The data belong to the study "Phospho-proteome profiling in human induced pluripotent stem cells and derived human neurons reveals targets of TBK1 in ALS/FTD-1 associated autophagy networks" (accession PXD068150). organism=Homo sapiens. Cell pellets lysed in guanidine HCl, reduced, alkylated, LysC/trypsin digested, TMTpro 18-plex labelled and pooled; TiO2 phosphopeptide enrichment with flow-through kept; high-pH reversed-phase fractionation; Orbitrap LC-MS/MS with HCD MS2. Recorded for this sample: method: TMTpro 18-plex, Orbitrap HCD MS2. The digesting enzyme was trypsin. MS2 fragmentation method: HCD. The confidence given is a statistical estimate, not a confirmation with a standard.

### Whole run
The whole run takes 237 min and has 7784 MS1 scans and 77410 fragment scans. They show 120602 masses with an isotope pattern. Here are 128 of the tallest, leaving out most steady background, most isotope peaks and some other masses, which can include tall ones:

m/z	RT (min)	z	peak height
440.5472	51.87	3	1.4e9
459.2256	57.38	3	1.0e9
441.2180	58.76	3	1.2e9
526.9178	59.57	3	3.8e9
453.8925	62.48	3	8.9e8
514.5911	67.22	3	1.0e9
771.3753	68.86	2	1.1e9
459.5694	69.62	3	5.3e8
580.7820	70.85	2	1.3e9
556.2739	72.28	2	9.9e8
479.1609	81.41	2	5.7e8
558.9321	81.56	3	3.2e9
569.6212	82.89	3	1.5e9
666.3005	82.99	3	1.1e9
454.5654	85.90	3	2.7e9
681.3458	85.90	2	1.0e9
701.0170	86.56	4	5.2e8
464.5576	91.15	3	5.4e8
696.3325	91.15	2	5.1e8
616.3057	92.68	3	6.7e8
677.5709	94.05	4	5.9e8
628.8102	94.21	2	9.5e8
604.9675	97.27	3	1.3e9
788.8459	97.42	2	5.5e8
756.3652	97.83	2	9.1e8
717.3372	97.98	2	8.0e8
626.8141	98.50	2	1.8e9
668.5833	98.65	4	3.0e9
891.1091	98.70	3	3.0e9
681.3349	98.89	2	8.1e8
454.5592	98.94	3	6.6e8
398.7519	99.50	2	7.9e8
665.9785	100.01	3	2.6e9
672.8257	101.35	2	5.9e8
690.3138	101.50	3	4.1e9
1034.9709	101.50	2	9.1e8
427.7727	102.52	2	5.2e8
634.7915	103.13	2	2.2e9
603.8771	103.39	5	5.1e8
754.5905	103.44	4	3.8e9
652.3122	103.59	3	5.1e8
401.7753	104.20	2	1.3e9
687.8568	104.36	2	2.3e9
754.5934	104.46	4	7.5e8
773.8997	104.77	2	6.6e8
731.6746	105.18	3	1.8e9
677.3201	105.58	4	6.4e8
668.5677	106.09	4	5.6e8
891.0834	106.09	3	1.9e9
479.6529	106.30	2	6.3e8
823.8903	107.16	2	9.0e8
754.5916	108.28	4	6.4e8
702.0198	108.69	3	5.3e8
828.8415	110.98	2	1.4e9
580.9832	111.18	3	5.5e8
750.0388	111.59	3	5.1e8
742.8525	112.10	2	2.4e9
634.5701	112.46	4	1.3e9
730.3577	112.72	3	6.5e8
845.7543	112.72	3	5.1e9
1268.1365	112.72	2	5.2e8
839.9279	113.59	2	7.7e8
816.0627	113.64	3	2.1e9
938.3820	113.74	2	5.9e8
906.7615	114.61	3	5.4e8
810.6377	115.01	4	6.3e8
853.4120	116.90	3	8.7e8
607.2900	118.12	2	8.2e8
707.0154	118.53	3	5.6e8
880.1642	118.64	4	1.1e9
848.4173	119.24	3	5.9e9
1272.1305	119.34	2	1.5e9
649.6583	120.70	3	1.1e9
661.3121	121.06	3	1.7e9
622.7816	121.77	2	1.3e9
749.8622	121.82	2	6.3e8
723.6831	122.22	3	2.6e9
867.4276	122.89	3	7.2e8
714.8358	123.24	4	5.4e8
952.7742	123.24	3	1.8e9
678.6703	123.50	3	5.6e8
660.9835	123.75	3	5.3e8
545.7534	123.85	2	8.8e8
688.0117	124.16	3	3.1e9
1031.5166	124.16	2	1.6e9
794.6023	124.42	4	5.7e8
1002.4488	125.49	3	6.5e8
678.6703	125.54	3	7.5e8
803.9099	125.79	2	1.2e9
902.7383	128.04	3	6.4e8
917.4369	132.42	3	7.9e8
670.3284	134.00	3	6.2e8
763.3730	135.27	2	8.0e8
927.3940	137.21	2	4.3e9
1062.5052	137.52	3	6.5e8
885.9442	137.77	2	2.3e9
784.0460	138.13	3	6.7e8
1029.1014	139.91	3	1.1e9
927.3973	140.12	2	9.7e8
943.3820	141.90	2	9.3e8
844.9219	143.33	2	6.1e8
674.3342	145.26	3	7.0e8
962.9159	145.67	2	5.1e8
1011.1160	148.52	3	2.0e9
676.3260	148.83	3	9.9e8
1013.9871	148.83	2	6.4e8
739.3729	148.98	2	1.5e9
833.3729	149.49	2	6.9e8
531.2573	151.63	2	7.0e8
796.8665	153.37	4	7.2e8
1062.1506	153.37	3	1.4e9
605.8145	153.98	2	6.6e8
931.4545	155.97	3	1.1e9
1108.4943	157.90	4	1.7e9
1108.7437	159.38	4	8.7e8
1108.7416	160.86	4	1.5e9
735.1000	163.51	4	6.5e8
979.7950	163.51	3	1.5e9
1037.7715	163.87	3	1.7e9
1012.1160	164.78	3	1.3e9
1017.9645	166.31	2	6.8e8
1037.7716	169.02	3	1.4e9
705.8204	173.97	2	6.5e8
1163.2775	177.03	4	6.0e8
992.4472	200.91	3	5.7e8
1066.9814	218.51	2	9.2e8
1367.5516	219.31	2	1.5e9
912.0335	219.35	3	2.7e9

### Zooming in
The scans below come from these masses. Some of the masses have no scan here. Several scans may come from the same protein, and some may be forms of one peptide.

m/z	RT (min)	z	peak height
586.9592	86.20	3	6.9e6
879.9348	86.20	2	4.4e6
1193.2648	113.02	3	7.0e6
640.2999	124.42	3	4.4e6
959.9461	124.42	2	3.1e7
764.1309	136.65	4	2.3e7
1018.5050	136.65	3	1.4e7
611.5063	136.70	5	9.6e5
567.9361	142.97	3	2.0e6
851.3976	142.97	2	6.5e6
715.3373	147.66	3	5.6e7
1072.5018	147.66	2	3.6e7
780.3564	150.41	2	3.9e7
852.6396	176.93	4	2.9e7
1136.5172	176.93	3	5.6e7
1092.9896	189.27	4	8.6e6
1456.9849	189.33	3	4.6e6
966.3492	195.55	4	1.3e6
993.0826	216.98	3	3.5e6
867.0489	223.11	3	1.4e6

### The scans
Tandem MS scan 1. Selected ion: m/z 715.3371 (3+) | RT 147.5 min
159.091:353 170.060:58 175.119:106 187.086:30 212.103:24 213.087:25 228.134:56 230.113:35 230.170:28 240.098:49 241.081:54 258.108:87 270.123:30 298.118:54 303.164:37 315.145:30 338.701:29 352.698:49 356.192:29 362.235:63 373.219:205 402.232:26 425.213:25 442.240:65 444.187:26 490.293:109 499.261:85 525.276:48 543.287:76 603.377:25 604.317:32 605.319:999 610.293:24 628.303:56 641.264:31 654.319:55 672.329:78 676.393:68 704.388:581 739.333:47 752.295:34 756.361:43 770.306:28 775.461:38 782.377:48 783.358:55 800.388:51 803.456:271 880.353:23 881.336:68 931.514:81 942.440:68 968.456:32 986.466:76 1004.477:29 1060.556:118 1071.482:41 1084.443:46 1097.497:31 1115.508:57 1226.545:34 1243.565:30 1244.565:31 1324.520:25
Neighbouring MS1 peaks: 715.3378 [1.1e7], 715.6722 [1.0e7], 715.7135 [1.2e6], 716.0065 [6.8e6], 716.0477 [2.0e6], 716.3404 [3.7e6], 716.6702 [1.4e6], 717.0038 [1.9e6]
Leading candidate: (tmtpro)-GQDVVQEWQETS(ph)PTR
Match confidence: very high, 98%
Source protein: Microtubule-associated protein 1A (MAP1A, P78559)
Peaks accounted for: imm(W) 159.091, y1 175.119, int. VQ 228.134, int. QE-CO 230.113, int. QE-H2O 240.098, int. QE 258.108, int. WQ 315.145, y3-NH3 356.192, b1 362.235, y3 373.219, y4-H3PO4 442.240, int. QEW 444.187, b2 490.293, y5-H3PO4 543.287, b3 605.319, y5 641.264, y6-H3PO4 672.329, a4 676.393, b4 704.388, y6-H2O 752.295, y6 770.306, a5 775.461, y7-H3PO4 800.388, b5 803.456, y7-H2O 880.353, y7-NH3 881.336, b6 931.514, y8-H3PO4 986.466, b7 1060.556, y8 1084.443, y9-H3PO4 1115.508, y10-H3PO4 1243.565, y10-H3PO4 isotope 1244.565, y10-NH3 1324.520

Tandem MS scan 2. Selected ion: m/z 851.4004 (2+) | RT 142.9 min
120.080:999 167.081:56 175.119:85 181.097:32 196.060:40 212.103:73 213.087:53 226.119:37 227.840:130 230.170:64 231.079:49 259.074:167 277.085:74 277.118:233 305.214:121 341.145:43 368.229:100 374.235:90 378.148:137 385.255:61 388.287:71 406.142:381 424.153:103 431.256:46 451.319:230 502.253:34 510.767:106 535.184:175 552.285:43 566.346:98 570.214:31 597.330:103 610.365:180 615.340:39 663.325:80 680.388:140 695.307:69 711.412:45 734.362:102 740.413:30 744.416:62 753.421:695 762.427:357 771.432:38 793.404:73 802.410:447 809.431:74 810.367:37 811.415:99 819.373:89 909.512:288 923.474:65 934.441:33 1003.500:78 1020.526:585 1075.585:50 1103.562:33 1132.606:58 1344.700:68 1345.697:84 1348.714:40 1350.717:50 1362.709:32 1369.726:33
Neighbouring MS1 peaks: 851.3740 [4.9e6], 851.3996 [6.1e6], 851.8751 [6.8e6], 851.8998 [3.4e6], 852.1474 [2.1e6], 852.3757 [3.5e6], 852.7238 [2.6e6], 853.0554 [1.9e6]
Leading candidate: (tmtpro)-S(ph)GPS(ph)PTTPQPLR
Match confidence: high, 95%
Source protein: Centrosomal protein of 170 kDa protein B (CEP170B, Q9Y4F5)
Peaks accounted for: y1 175.119, whole tag 305.214, y3-NH3 368.229, y3 385.255, b2-H3PO4 431.256, y5 610.365, b4-H3PO4 695.307, y6 711.412, precursor-H3PO4++ 802.410, y8 909.512, y10-H3PO4 1075.585, y11-H3PO4 1132.606

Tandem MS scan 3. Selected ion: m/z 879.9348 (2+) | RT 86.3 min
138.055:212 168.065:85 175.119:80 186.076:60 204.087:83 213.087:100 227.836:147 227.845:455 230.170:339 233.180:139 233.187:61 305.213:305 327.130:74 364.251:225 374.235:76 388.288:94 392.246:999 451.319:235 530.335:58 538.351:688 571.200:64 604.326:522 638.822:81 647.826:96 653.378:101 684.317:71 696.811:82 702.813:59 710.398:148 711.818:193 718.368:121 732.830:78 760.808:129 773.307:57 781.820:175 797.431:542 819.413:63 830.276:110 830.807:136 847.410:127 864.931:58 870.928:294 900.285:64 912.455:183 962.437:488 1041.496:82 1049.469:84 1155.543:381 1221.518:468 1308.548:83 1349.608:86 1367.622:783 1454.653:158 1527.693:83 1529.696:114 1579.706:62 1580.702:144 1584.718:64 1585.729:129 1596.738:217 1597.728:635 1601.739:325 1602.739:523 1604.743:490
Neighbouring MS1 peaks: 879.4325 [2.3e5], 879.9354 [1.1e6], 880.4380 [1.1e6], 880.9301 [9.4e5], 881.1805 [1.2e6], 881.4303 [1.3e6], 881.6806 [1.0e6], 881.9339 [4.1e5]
Leading candidate: (tmtpro)-SPDNEDSGDSK(tmtpro)
Match confidence: very high, 99%
Source protein: Golgi phosphoprotein 3-like (GOLPH3L, Q9H4A5)
Peaks accounted for: int. PD 213.087, whole tag 305.213, int. PDN 327.130, a1 364.251, b1 392.246, y1 451.319, y2 538.351, int. PDNED 571.200, b3 604.326, y3 653.378, y10++ 684.317, y4 710.398, b4 718.368, y5 797.431, a5 819.413, b5 847.410, precursor-H2O++ 870.928, y6 912.455, b6 962.437, y7 1041.496, b7 1049.469, y8 1155.543, b9 1221.518, b10 1308.548, y10-H2O 1349.608, y10 1367.622

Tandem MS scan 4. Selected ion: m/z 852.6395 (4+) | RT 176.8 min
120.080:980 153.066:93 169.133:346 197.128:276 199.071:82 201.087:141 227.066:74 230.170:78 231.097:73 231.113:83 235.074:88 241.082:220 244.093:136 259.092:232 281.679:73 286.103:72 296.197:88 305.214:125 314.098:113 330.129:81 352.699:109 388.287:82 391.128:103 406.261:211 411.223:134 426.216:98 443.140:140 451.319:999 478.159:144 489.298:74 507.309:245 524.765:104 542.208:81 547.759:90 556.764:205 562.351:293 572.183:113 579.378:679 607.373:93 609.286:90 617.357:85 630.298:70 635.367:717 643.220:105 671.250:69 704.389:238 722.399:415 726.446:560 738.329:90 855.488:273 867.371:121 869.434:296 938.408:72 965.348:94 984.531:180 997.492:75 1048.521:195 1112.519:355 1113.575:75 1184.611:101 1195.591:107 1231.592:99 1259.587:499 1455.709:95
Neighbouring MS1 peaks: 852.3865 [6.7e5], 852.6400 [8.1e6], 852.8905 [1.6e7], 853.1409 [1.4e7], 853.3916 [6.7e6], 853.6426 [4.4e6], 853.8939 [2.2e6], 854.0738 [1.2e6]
Leading candidate: (tmtpro)-TTQSM(ox)QDFPVVDS(ph)EEEAEEEFQK(tmtpro)
Match confidence: very high, 99%
Source protein: Tuftelin-interacting protein 11 (TFIP11, Q9UBB9)
Peaks accounted for: imm(F) 120.080, int. PV-CO 169.133, int. PV 197.128, int. EA 201.087, int. EE-CO 231.097, int. SM(ox) 235.074, int. EE-H2O 241.082, int. QD 244.093, int. EE 259.092, y2-NH3++ 281.679, int. PVV 296.197, whole tag 305.214, int. EEA 330.129, int. M(ox)QD 391.128, b1 406.261, int. PVVD 411.223, y1 451.319, int. SM(ox)QD 478.159, b2-H2O 489.298, b2 507.309, y2-NH3 562.351, y2 579.378, a3 607.373, b3-H2O 617.357, b3 635.367, b4-H2O 704.389, b4 722.399, y3 726.446, y4 855.488, b5 869.434, y5 984.531, b6 997.492, b7-CH4SO 1048.521, b7 1112.519, y6 1113.575, y7 1184.611, b8-CH4SO 1195.591, a8 1231.592, b8 1259.587, b10 1455.709

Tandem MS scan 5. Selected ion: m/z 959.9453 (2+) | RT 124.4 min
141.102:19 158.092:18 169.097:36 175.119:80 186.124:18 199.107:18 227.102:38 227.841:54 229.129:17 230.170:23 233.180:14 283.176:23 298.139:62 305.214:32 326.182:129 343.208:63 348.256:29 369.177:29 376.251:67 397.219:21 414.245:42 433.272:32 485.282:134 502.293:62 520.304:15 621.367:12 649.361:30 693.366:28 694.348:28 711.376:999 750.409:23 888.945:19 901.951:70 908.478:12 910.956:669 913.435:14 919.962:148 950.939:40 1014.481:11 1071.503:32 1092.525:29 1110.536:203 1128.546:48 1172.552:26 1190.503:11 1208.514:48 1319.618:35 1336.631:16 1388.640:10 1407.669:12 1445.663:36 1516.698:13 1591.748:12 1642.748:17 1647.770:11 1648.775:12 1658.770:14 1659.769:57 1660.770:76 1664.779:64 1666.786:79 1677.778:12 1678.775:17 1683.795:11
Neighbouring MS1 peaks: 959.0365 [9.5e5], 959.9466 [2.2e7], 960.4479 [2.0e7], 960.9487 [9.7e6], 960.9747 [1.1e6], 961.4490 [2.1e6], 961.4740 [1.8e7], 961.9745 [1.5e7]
Leading candidate: (tmtpro)-AGS(ph)FTGTSDPEAAPAR
Match confidence: very high, 98%
Source protein: Centrosomal protein of 170 kDa protein B (CEP170B, Q9Y4F5)
Peaks accounted for: int. AP-CO 141.102, y1-NH3 158.092, int. AP 169.097, y1 175.119, int. PE-CO 199.107, int. PE 227.102, y2-NH3 229.129, int. PEA 298.139, whole tag 305.214, y3-NH3 326.182, y3 343.208, a1 348.256, int. PEAA 369.177, b1 376.251, y4-NH3 397.219, y4 414.245, b2 433.272, y5 485.282, b3-H3PO4 502.293, b4-H3PO4 649.361, y7-H2O 693.366, y7-NH3 694.348, y7 711.376, b5-H3PO4 750.409, b7-H3PO4 908.478, precursor-H3PO4++ 910.956, y9 913.435, precursor-H2O++ 950.939, y10 1014.481, y11 1071.503, b9-H3PO4 1110.536, y12 1172.552, b9-H2O 1190.503, b9 1208.514, y13 1319.618, b11-H3PO4 1336.631, y14-H3PO4 1388.640, b12-H3PO4 1407.669, y15-H3PO4 1445.663

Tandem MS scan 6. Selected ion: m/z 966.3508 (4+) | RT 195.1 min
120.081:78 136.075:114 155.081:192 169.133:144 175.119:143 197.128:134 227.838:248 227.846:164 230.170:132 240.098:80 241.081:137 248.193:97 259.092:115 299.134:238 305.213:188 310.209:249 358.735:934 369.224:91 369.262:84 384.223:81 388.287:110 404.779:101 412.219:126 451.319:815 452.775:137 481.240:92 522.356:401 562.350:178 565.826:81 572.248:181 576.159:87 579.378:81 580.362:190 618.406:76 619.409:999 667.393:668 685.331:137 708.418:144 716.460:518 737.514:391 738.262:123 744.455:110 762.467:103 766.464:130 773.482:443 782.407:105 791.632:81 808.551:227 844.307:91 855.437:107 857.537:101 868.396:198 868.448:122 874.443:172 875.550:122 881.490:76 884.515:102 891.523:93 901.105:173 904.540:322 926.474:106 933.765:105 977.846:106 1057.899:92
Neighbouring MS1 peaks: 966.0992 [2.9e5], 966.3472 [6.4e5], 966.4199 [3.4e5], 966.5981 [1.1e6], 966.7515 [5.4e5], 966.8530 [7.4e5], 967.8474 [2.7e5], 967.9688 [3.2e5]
Leading candidate: not identified

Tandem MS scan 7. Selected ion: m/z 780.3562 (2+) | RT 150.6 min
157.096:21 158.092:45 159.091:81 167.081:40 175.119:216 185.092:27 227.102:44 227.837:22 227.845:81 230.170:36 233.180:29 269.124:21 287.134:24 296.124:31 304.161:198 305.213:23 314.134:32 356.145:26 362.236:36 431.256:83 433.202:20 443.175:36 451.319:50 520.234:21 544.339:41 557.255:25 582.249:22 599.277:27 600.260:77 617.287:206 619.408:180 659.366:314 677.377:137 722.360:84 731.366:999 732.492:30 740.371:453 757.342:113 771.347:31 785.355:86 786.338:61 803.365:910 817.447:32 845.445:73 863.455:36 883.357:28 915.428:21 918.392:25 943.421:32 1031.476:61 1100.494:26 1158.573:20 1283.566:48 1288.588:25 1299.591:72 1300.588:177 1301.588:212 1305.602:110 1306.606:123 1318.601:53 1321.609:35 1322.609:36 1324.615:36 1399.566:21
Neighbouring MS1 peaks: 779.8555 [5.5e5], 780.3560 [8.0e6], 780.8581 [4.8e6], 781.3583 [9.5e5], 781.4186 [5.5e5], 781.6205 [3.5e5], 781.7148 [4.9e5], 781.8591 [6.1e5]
Leading candidate: (tmtpro)-GS(ph)LDWPSEER
Match confidence: very high, 99%
Source protein: Centrosomal protein of 170 kDa protein B (CEP170B, Q9Y4F5)
Peaks accounted for: int. PS-CO 157.096, y1-NH3 158.092, imm(W) 159.091, int. PS-H2O 167.081, y1 175.119, int. PS 185.092, y2-NH3 287.134, int. PSE-H2O 296.124, y2 304.161, whole tag 305.213, int. PSE 314.134, b1 362.236, b2-H3PO4 431.256, y3 433.202, int. PSEE 443.175, y4 520.234, b3-H3PO4 544.339, y5-H2O 599.277, y5-NH3 600.260, y5 617.287, b4-H3PO4 659.366, precursor-H3PO4++ 731.366, b4 757.342, precursor-H2O++ 771.347, y6-H2O 785.355, y6-NH3 786.338, y6 803.365, b5-H3PO4 845.445, a5 915.428, y7 918.392, b5 943.421, y8 1031.476, y9-H3PO4 1100.494, b8-H3PO4 1158.573

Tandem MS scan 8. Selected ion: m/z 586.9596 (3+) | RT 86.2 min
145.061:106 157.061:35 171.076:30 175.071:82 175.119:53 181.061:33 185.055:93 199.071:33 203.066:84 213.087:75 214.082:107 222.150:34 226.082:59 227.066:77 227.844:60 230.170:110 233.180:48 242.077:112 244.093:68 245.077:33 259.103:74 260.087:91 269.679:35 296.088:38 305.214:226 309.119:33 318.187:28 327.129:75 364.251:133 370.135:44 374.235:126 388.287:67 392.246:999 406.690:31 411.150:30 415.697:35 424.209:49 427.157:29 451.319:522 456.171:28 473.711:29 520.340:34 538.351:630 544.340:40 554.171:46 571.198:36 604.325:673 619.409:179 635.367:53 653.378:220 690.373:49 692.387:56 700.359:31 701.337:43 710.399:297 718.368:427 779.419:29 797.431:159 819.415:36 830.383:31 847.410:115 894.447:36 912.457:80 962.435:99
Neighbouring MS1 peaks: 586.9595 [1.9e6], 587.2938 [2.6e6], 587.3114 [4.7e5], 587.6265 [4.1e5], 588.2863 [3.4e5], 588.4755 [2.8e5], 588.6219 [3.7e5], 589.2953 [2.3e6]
Same neutral mass as scan 3, in a different charge state and at about the same time. The peaks in common include scan 3's b5, b6, y1, y2, y3, y4, y5 and y6.
Leading candidate: (tmtpro)-SPDNEDSGDSK(tmtpro)
Match confidence: very high, 99%
Source protein: Golgi phosphoprotein 3-like (GOLPH3L, Q9H4A5)
Peaks accounted for: int. SG 145.061, int. DS-CO 175.071, int. DS-H2O 185.055, int. DS 203.066, int. PD 213.087, int. NE-H2O 226.082, int. ED-H2O 227.066, int. DSG-H2O 242.077, int. NE 244.093, int. ED 245.077, int. DSG 260.087, y2++ 269.679, whole tag 305.214, y3-H2O++ 318.187, int. PDN 327.129, a1 364.251, b1 392.246, y1 451.319, int. PDNE 456.171, y2-H2O 520.340, y2 538.351, int. PDNED 571.198, b3 604.325, y3-H2O 635.367, y3 653.378, a4 690.373, y4-H2O 692.387, b4-H2O 700.359, b4-NH3 701.337, y4 710.399, b4 718.368, y5-H2O 779.419, y5 797.431, a5 819.415, b5-NH3 830.383, b5 847.410, y6-H2O 894.447, y6 912.457, b6 962.435

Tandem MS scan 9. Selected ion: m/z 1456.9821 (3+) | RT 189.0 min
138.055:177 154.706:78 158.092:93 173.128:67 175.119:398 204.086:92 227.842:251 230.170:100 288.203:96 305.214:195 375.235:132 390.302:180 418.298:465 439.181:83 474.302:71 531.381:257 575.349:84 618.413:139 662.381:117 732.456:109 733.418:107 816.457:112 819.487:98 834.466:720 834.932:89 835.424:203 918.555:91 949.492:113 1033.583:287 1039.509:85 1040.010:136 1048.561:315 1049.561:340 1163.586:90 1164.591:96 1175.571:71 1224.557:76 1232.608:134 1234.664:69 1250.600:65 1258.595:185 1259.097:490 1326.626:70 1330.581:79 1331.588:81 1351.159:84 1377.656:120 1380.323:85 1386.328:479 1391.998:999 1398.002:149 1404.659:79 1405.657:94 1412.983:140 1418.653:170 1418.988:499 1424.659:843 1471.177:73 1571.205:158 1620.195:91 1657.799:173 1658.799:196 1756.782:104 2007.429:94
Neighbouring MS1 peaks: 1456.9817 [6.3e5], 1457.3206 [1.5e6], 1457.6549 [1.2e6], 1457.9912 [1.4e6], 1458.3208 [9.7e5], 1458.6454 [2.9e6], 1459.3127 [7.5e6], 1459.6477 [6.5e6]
Leading candidate: (tmtpro)-LLSNSVDAEC(cam)EGGSTPRPPEDALS(ph)GDS(ph)DVDTASTVSLR
Match confidence: very high, 98%
Source protein: Centrosomal protein of 170 kDa protein B (CEP170B, Q9Y4F5)
Peaks accounted for: y1-NH3 158.092, y1 175.119, y2 288.203, whole tag 305.214, y3 375.235, a1 390.302, b1 418.298, int. PPED 439.181, y4 474.302, b2 531.381, y5 575.349, b3 618.413, y6 662.381, b4 732.456, y7 733.418, y8-H2O 816.457, b5 819.487, y8 834.466, b6 918.555, y9 949.492, b7 1033.583, b17++ 1039.509, b17++ isotope 1040.010, y10 1048.561, y10 isotope 1049.561, y11 1163.586, y11 isotope 1164.591, y12-H3PO4 1232.608, b21++ 1258.595, b21++ isotope 1259.097, y12 1330.581, y12 isotope 1331.588, y14-H3PO4 1404.659, y14-H3PO4 isotope 1405.657, b26-H3PO4++ 1471.177

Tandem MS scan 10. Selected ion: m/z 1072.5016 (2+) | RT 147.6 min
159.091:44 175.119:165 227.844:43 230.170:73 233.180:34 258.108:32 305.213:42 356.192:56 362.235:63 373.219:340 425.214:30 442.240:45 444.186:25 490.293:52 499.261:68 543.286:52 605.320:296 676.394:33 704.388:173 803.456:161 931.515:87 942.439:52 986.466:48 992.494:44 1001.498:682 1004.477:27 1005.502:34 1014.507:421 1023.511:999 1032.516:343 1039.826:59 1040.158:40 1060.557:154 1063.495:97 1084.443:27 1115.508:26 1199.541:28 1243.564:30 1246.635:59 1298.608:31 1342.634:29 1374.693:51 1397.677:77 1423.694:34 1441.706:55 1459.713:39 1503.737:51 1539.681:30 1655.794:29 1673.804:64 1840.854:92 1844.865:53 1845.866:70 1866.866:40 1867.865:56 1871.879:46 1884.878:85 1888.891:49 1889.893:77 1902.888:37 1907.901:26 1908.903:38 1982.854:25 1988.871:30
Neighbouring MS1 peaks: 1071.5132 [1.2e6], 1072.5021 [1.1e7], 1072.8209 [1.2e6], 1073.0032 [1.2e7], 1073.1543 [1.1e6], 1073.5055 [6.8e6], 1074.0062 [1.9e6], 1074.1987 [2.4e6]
Same neutral mass as scan 1, in a different charge state and at about the same time. Recurring here: that scan's b3, b4, b5, b6, b7, y1, y3 and y8.
Leading candidate: (tmtpro)-GQDVVQEWQETS(ph)PTR
Match confidence: very high, 98%
Source protein: Microtubule-associated protein 1A (MAP1A, P78559)
Peaks accounted for: imm(W) 159.091, y1 175.119, int. QE 258.108, whole tag 305.213, y3-NH3 356.192, b1 362.235, y3 373.219, y4-H3PO4 442.240, int. QEW 444.186, b2 490.293, y5-H3PO4 543.286, b3 605.320, a4 676.394, b4 704.388, b5 803.456, b6 931.515, y8-H3PO4 986.466, precursor-H3PO4++ 1023.511, b7 1060.557, precursor-H2O++ 1063.495, y8 1084.443, y9-H3PO4 1115.508, y10-H3PO4 1243.564, b8 1246.635, y11-H3PO4 1342.634, b9 1374.693, y12-H3PO4 1441.706, b10 1503.737, y12 1539.681, b12-H3PO4 1673.804

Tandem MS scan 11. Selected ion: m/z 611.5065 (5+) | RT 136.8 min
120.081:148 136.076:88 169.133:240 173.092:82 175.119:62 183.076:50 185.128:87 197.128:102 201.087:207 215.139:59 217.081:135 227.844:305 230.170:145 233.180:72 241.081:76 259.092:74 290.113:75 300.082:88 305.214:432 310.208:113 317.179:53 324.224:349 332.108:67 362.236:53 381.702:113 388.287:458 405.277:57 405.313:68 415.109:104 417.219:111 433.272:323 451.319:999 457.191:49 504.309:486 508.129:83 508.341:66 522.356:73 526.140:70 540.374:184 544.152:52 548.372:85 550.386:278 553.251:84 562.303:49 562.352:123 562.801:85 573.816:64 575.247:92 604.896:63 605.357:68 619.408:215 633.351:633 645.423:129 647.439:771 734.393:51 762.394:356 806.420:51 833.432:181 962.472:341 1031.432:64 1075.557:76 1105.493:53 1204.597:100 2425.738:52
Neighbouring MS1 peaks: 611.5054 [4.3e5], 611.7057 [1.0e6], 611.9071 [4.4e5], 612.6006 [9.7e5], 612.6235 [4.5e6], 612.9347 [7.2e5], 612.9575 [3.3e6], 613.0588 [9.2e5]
Leading candidate: (tmtpro)-GAAEEAELEDS(ph)DDEEK(tmtpro)PVK(tmtpro)
Match confidence: very high, 99%
Source protein: Tuftelin-interacting protein 11 (TFIP11, Q9UBB9)
Peaks accounted for: int. PV-CO 169.133, int. AE-CO 173.092, int. AE-H2O 183.076, int. PV 197.128, int. AE 201.087, int. EE-H2O 241.081, int. EE 259.092, whole tag 305.214, y3++ 324.224, b1 362.236, a2 405.277, b2 433.272, y1 451.319, b3 504.309, y4++ 540.374, y2 550.386, int. EK(tmtpro) 562.352, y5++ 604.896, a4 605.357, b4 633.351, y3 647.439, a5 734.393, b5 762.394, int. DEEK(tmtpro) 806.420, b6 833.432, b7 962.472, b8 1075.557, b9 1204.597

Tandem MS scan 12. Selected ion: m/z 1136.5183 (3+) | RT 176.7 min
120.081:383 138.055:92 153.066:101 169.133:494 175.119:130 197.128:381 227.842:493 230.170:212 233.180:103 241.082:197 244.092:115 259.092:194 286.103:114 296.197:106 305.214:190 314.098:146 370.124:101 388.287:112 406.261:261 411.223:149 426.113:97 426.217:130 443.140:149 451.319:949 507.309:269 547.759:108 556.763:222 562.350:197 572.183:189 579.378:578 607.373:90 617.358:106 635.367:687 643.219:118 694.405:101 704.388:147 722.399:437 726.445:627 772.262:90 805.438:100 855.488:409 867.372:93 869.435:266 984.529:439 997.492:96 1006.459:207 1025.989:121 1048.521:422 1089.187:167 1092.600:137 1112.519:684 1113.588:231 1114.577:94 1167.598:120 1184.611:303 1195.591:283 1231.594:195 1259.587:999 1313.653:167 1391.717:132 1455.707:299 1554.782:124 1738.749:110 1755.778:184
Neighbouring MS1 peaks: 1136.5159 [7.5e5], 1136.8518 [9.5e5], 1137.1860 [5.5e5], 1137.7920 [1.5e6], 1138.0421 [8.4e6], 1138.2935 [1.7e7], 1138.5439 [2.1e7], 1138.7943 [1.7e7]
Same neutral mass as scan 4, in a different charge state and at about the same time. Recurring here: scan 4's b8, b10, y1, y2, y3, y4, y5 and y7.
Leading candidate: (tmtpro)-TTQSM(ox)QDFPVVDS(ph)EEEAEEEFQK(tmtpro)
Match confidence: very high, 99%
Source protein: Tuftelin-interacting protein 11 (TFIP11, Q9UBB9)
Peaks accounted for: imm(F) 120.081, int. PV-CO 169.133, int. PV 197.128, int. EE-H2O 241.082, int. QD 244.092, int. EE 259.092, int. PVV 296.197, whole tag 305.214, b1 406.261, int. PVVD 411.223, y1 451.319, b2 507.309, y2-NH3 562.350, y2 579.378, a3 607.373, b3-H2O 617.358, b3 635.367, a4 694.405, b4-H2O 704.388, b4 722.399, y3 726.445, b5-CH4SO 805.438, y4 855.488, b5 869.435, y5 984.529, b6 997.492, y15-H3PO4++ 1025.989, b7-CH4SO 1048.521, b7 1112.519, y7 1184.611, b8-CH4SO 1195.591, a8 1231.594, b8 1259.587, y8 1313.653, b10-CH4SO 1391.717, b10 1455.707, b11 1554.782, y11 1738.749, y12-H3PO4 1755.778

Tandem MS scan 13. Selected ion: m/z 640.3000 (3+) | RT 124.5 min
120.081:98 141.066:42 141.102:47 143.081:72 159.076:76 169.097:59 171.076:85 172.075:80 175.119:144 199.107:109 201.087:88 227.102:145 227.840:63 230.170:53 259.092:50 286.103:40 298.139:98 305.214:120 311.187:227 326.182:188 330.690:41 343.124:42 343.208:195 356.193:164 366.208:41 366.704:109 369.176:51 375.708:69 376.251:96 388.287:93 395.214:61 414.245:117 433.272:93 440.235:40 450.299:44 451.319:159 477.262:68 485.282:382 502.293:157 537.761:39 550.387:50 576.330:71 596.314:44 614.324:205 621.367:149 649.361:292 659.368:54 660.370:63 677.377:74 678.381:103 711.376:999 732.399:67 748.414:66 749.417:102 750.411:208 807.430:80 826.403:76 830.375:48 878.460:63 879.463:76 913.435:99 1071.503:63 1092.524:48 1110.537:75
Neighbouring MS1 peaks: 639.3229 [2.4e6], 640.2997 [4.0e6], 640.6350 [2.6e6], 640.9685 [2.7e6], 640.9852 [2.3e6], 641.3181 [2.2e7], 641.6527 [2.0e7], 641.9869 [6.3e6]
The same neutral mass as scan 5, at another charge and at about the same time. Shared peaks include scan 5's b2, y1, y3, y4, y5, y7, y9 and y11.
Leading candidate: (tmtpro)-AGS(ph)FTGTSDPEAAPAR
Match confidence: very high, 98%
Source protein: Centrosomal protein of 170 kDa protein B (CEP170B, Q9Y4F5)
Peaks accounted for: imm(F) 120.081, int. TG-H2O 141.066, int. AP-CO 141.102, int. AA 143.081, int. TG 159.076, int. AP 169.097, y1 175.119, int. PE-CO 199.107, int. EA 201.087, int. PE 227.102, int. PEA 298.139, whole tag 305.214, y3-NH3 326.182, y3 343.208, y7++ 356.193, int. PEAA 369.176, b1 376.251, y4 414.245, b2 433.272, y5 485.282, b3-H3PO4 502.293, y6-H2O 596.314, y6 614.324, b4-H3PO4 649.361, y7 711.376, b5-H3PO4 750.411, b6-H3PO4 807.430, y8 826.403, b5-H2O 830.375, y9 913.435, y11 1071.503, b9-H3PO4 1110.537

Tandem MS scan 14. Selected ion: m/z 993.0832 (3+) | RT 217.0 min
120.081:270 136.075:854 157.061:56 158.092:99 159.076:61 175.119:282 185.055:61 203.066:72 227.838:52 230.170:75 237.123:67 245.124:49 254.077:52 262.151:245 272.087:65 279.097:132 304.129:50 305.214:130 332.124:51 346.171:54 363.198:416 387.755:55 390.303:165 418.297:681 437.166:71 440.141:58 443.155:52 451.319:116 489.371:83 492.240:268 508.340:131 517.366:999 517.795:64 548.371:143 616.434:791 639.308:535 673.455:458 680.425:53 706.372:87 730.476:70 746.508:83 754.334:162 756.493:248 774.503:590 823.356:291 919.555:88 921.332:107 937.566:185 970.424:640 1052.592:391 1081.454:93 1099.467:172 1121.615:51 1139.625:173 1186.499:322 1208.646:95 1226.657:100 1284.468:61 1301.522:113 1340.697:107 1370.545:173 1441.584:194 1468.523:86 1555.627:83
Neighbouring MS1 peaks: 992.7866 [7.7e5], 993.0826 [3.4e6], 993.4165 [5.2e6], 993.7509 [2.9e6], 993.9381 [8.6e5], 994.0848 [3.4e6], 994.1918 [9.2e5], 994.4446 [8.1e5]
Leading candidate: (tmtpro)-LVVGTYDSSNAS(ph)DSEFS(ph)DFETSR
Match confidence: very high, 99%
Source protein: Coiled-coil domain-containing protein 8 (CCDC8, Q9H0W5)
Peaks accounted for: imm(F) 120.081, imm(Y) 136.075, y1-NH3 158.092, int. GT 159.076, y1 175.119, int. DS-H2O 185.055, int. DS 203.066, y2-NH3 245.124, y2 262.151, int. YD 279.097, whole tag 305.214, y3-NH3 346.171, y3 363.198, a1 390.303, b1 418.297, int. GTYD 437.166, a2 489.371, y4 492.240, b2 517.366, b3 616.434, y5 639.308, b4 673.455, a5 746.508, y6 754.334, b5-H2O 756.493, b5 774.503, y7-H3PO4 823.356, b6-H2O 919.555, y7 921.332, b6 937.566, y8-H3PO4 970.424, b7 1052.592, y9-H3PO4 1099.467, b8-H2O 1121.615, b8 1139.625, y10-H3PO4 1186.499, b9-H2O 1208.646, b9 1226.657, y10 1284.468, y11-H3PO4 1301.522, b10 1340.697, y12-H3PO4 1468.523

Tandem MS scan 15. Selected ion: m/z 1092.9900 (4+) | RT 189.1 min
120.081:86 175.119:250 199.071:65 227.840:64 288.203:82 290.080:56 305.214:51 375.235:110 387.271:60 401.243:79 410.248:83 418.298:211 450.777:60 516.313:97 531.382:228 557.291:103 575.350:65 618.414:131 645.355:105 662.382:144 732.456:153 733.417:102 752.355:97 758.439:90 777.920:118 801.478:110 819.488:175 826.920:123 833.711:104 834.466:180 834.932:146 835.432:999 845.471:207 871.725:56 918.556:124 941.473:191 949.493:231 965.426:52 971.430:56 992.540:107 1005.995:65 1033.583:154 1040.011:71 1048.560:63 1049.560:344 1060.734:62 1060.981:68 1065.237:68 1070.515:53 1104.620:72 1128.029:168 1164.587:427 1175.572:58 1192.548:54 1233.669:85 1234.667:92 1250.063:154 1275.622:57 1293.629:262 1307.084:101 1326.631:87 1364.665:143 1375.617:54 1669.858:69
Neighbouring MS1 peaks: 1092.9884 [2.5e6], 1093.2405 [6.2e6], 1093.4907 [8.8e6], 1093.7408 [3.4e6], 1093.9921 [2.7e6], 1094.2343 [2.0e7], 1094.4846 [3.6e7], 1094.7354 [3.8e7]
Leading candidate: (tmtpro)-LLSNSVDAEC(cam)EGGST(ph)PRPPEDALSGDS(ph)DVDTASTVSLR
Match confidence: very low, 30%
Not ruled out: (tmtpro)-LLSNSVDAEC(cam)EGGST(ph)PRPPEDALS(ph)GDSDVDTASTVSLR (very low, 20%); (tmtpro)-LLSNSVDAEC(cam)EGGSTPRPPEDALS(ph)GDS(ph)DVDTASTVSLR (very low, 15%); (tmtpro)-LLSNSVDAEC(cam)EGGS(ph)TPRPPEDALSGDS(ph)DVDTASTVSLR (very low, 15%)
The peaks do not settle the modification site.
Source protein: Centrosomal protein of 170 kDa protein B (CEP170B, Q9Y4F5), if the peptide is right
Peaks accounted for (top candidate): y1 175.119, y2 288.203, whole tag 305.214, y3 375.235, b1 418.298, b2 531.382, y5 575.350, b3 618.414, y6-NH3 645.355, y6 662.382, b4 732.456, y7 733.417, b5-H2O 801.478, b5 819.488, y8 834.466, b6 918.556, y9 949.493, b7 1033.583, y10 1048.560, b8 1104.620, b9 1233.669, b9 isotope 1234.667

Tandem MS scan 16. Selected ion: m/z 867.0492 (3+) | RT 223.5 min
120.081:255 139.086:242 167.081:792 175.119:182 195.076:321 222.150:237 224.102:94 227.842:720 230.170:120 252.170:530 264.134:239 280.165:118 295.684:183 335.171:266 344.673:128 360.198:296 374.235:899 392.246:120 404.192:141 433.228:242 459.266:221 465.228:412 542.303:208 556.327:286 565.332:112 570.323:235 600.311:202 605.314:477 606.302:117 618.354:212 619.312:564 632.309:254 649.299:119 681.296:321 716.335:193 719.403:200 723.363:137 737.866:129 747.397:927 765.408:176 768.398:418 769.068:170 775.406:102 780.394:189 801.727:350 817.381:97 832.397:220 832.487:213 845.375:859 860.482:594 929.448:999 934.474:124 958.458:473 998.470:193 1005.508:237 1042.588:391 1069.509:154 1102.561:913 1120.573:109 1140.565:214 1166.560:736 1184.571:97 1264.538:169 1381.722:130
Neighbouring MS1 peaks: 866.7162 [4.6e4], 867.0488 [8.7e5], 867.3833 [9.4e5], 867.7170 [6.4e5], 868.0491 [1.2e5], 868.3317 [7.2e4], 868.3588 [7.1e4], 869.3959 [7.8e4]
Leading candidate: (tmtpro)-S(ph)PFEIIS(ph)PPAS(ph)PPEM(ox)VGQR
Match confidence: high, 95%
Source protein: Microtubule-associated protein 1A (MAP1A, P78559)
Peaks accounted for: imm(F) 120.081, y1 175.119, y3 360.198, y8-CH4SO++ 433.228, y4 459.266, y8++ 465.228, y5-CH4SO 542.303, y5 606.302, b3-H3PO4 618.354, y12-H3PO4++ 632.309, y12-CH4SO++ 649.299, y12++ 681.296, b3 716.335, b4-H3PO4 747.397, y7-CH4SO 768.398, a4 817.381, y7 832.397, b4 845.375, b5-H3PO4 860.482, y8 929.448, b5 958.458, y9-H3PO4 998.470, y10-H3PO4 1069.509, b7-H3PO4 1140.565, y11-H3PO4 1166.560, y11 1264.538

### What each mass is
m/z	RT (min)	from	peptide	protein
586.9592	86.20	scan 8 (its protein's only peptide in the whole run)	(tmtpro)-SPDNEDSGDSK(tmtpro)	GOLPH3L (rests on one peptide)
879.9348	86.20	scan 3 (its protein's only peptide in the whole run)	(tmtpro)-SPDNEDSGDSK(tmtpro)	GOLPH3L (rests on one peptide)
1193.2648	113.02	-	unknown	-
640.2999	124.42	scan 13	(tmtpro)-AGS(ph)FTGTSDPEAAPAR	CEP170B
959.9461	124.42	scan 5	(tmtpro)-AGS(ph)FTGTSDPEAAPAR	CEP170B
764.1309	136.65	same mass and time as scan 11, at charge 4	(tmtpro)-GAAEEAELEDS(ph)DDEEK(tmtpro)PVK(tmtpro)	TFIP11
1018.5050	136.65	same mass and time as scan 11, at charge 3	(tmtpro)-GAAEEAELEDS(ph)DDEEK(tmtpro)PVK(tmtpro)	TFIP11
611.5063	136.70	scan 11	(tmtpro)-GAAEEAELEDS(ph)DDEEK(tmtpro)PVK(tmtpro)	TFIP11
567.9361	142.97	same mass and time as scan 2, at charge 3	(tmtpro)-S(ph)GPS(ph)PTTPQPLR	CEP170B
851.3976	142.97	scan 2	(tmtpro)-S(ph)GPS(ph)PTTPQPLR	CEP170B
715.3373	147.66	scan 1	(tmtpro)-GQDVVQEWQETS(ph)PTR	MAP1A
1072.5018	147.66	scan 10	(tmtpro)-GQDVVQEWQETS(ph)PTR	MAP1A
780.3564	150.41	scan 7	(tmtpro)-GS(ph)LDWPSEER	CEP170B
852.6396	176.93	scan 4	(tmtpro)-TTQSM(ox)QDFPVVDS(ph)EEEAEEEFQK(tmtpro)	TFIP11
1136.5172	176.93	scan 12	(tmtpro)-TTQSM(ox)QDFPVVDS(ph)EEEAEEEFQK(tmtpro)	TFIP11
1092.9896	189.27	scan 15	(tmtpro)-LLSNSVDAEC(cam)EGGST(ph)PRPPEDALSGDS(ph)DVDTASTVSLR (only a guess)	CEP170B, if the peptide is right
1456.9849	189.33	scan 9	(tmtpro)-LLSNSVDAEC(cam)EGGSTPRPPEDALS(ph)GDS(ph)DVDTASTVSLR	CEP170B
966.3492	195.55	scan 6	unknown	-
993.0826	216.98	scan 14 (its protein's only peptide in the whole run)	(tmtpro)-LVVGTYDSSNAS(ph)DSEFS(ph)DFETSR	CCDC8 (rests on one peptide)
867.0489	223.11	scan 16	(tmtpro)-S(ph)PFEIIS(ph)PPAS(ph)PPEM(ox)VGQR	MAP1A

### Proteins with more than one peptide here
- Scans 1, 10 and 16: 2 peptides of Microtubule-associated protein 1A (MAP1A, P78559). These scans cover residues 1643-1657 and 1791-1809 of its 2803 residues.
- Scans 2, 5, 7, 9 and 13: 4 peptides of Centrosomal protein of 170 kDa protein B (CEP170B, Q9Y4F5). These scans cover residues 928-965, 969-980, 1039-1048 and 1177-1192 of its 1589 residues. Scan 15 may belong here too.
- Scans 4, 11 and 12: 2 peptides of Tuftelin-interacting protein 11 (TFIP11, Q9UBB9). These scans cover residues 88-106 and 198-220 of its 837 residues.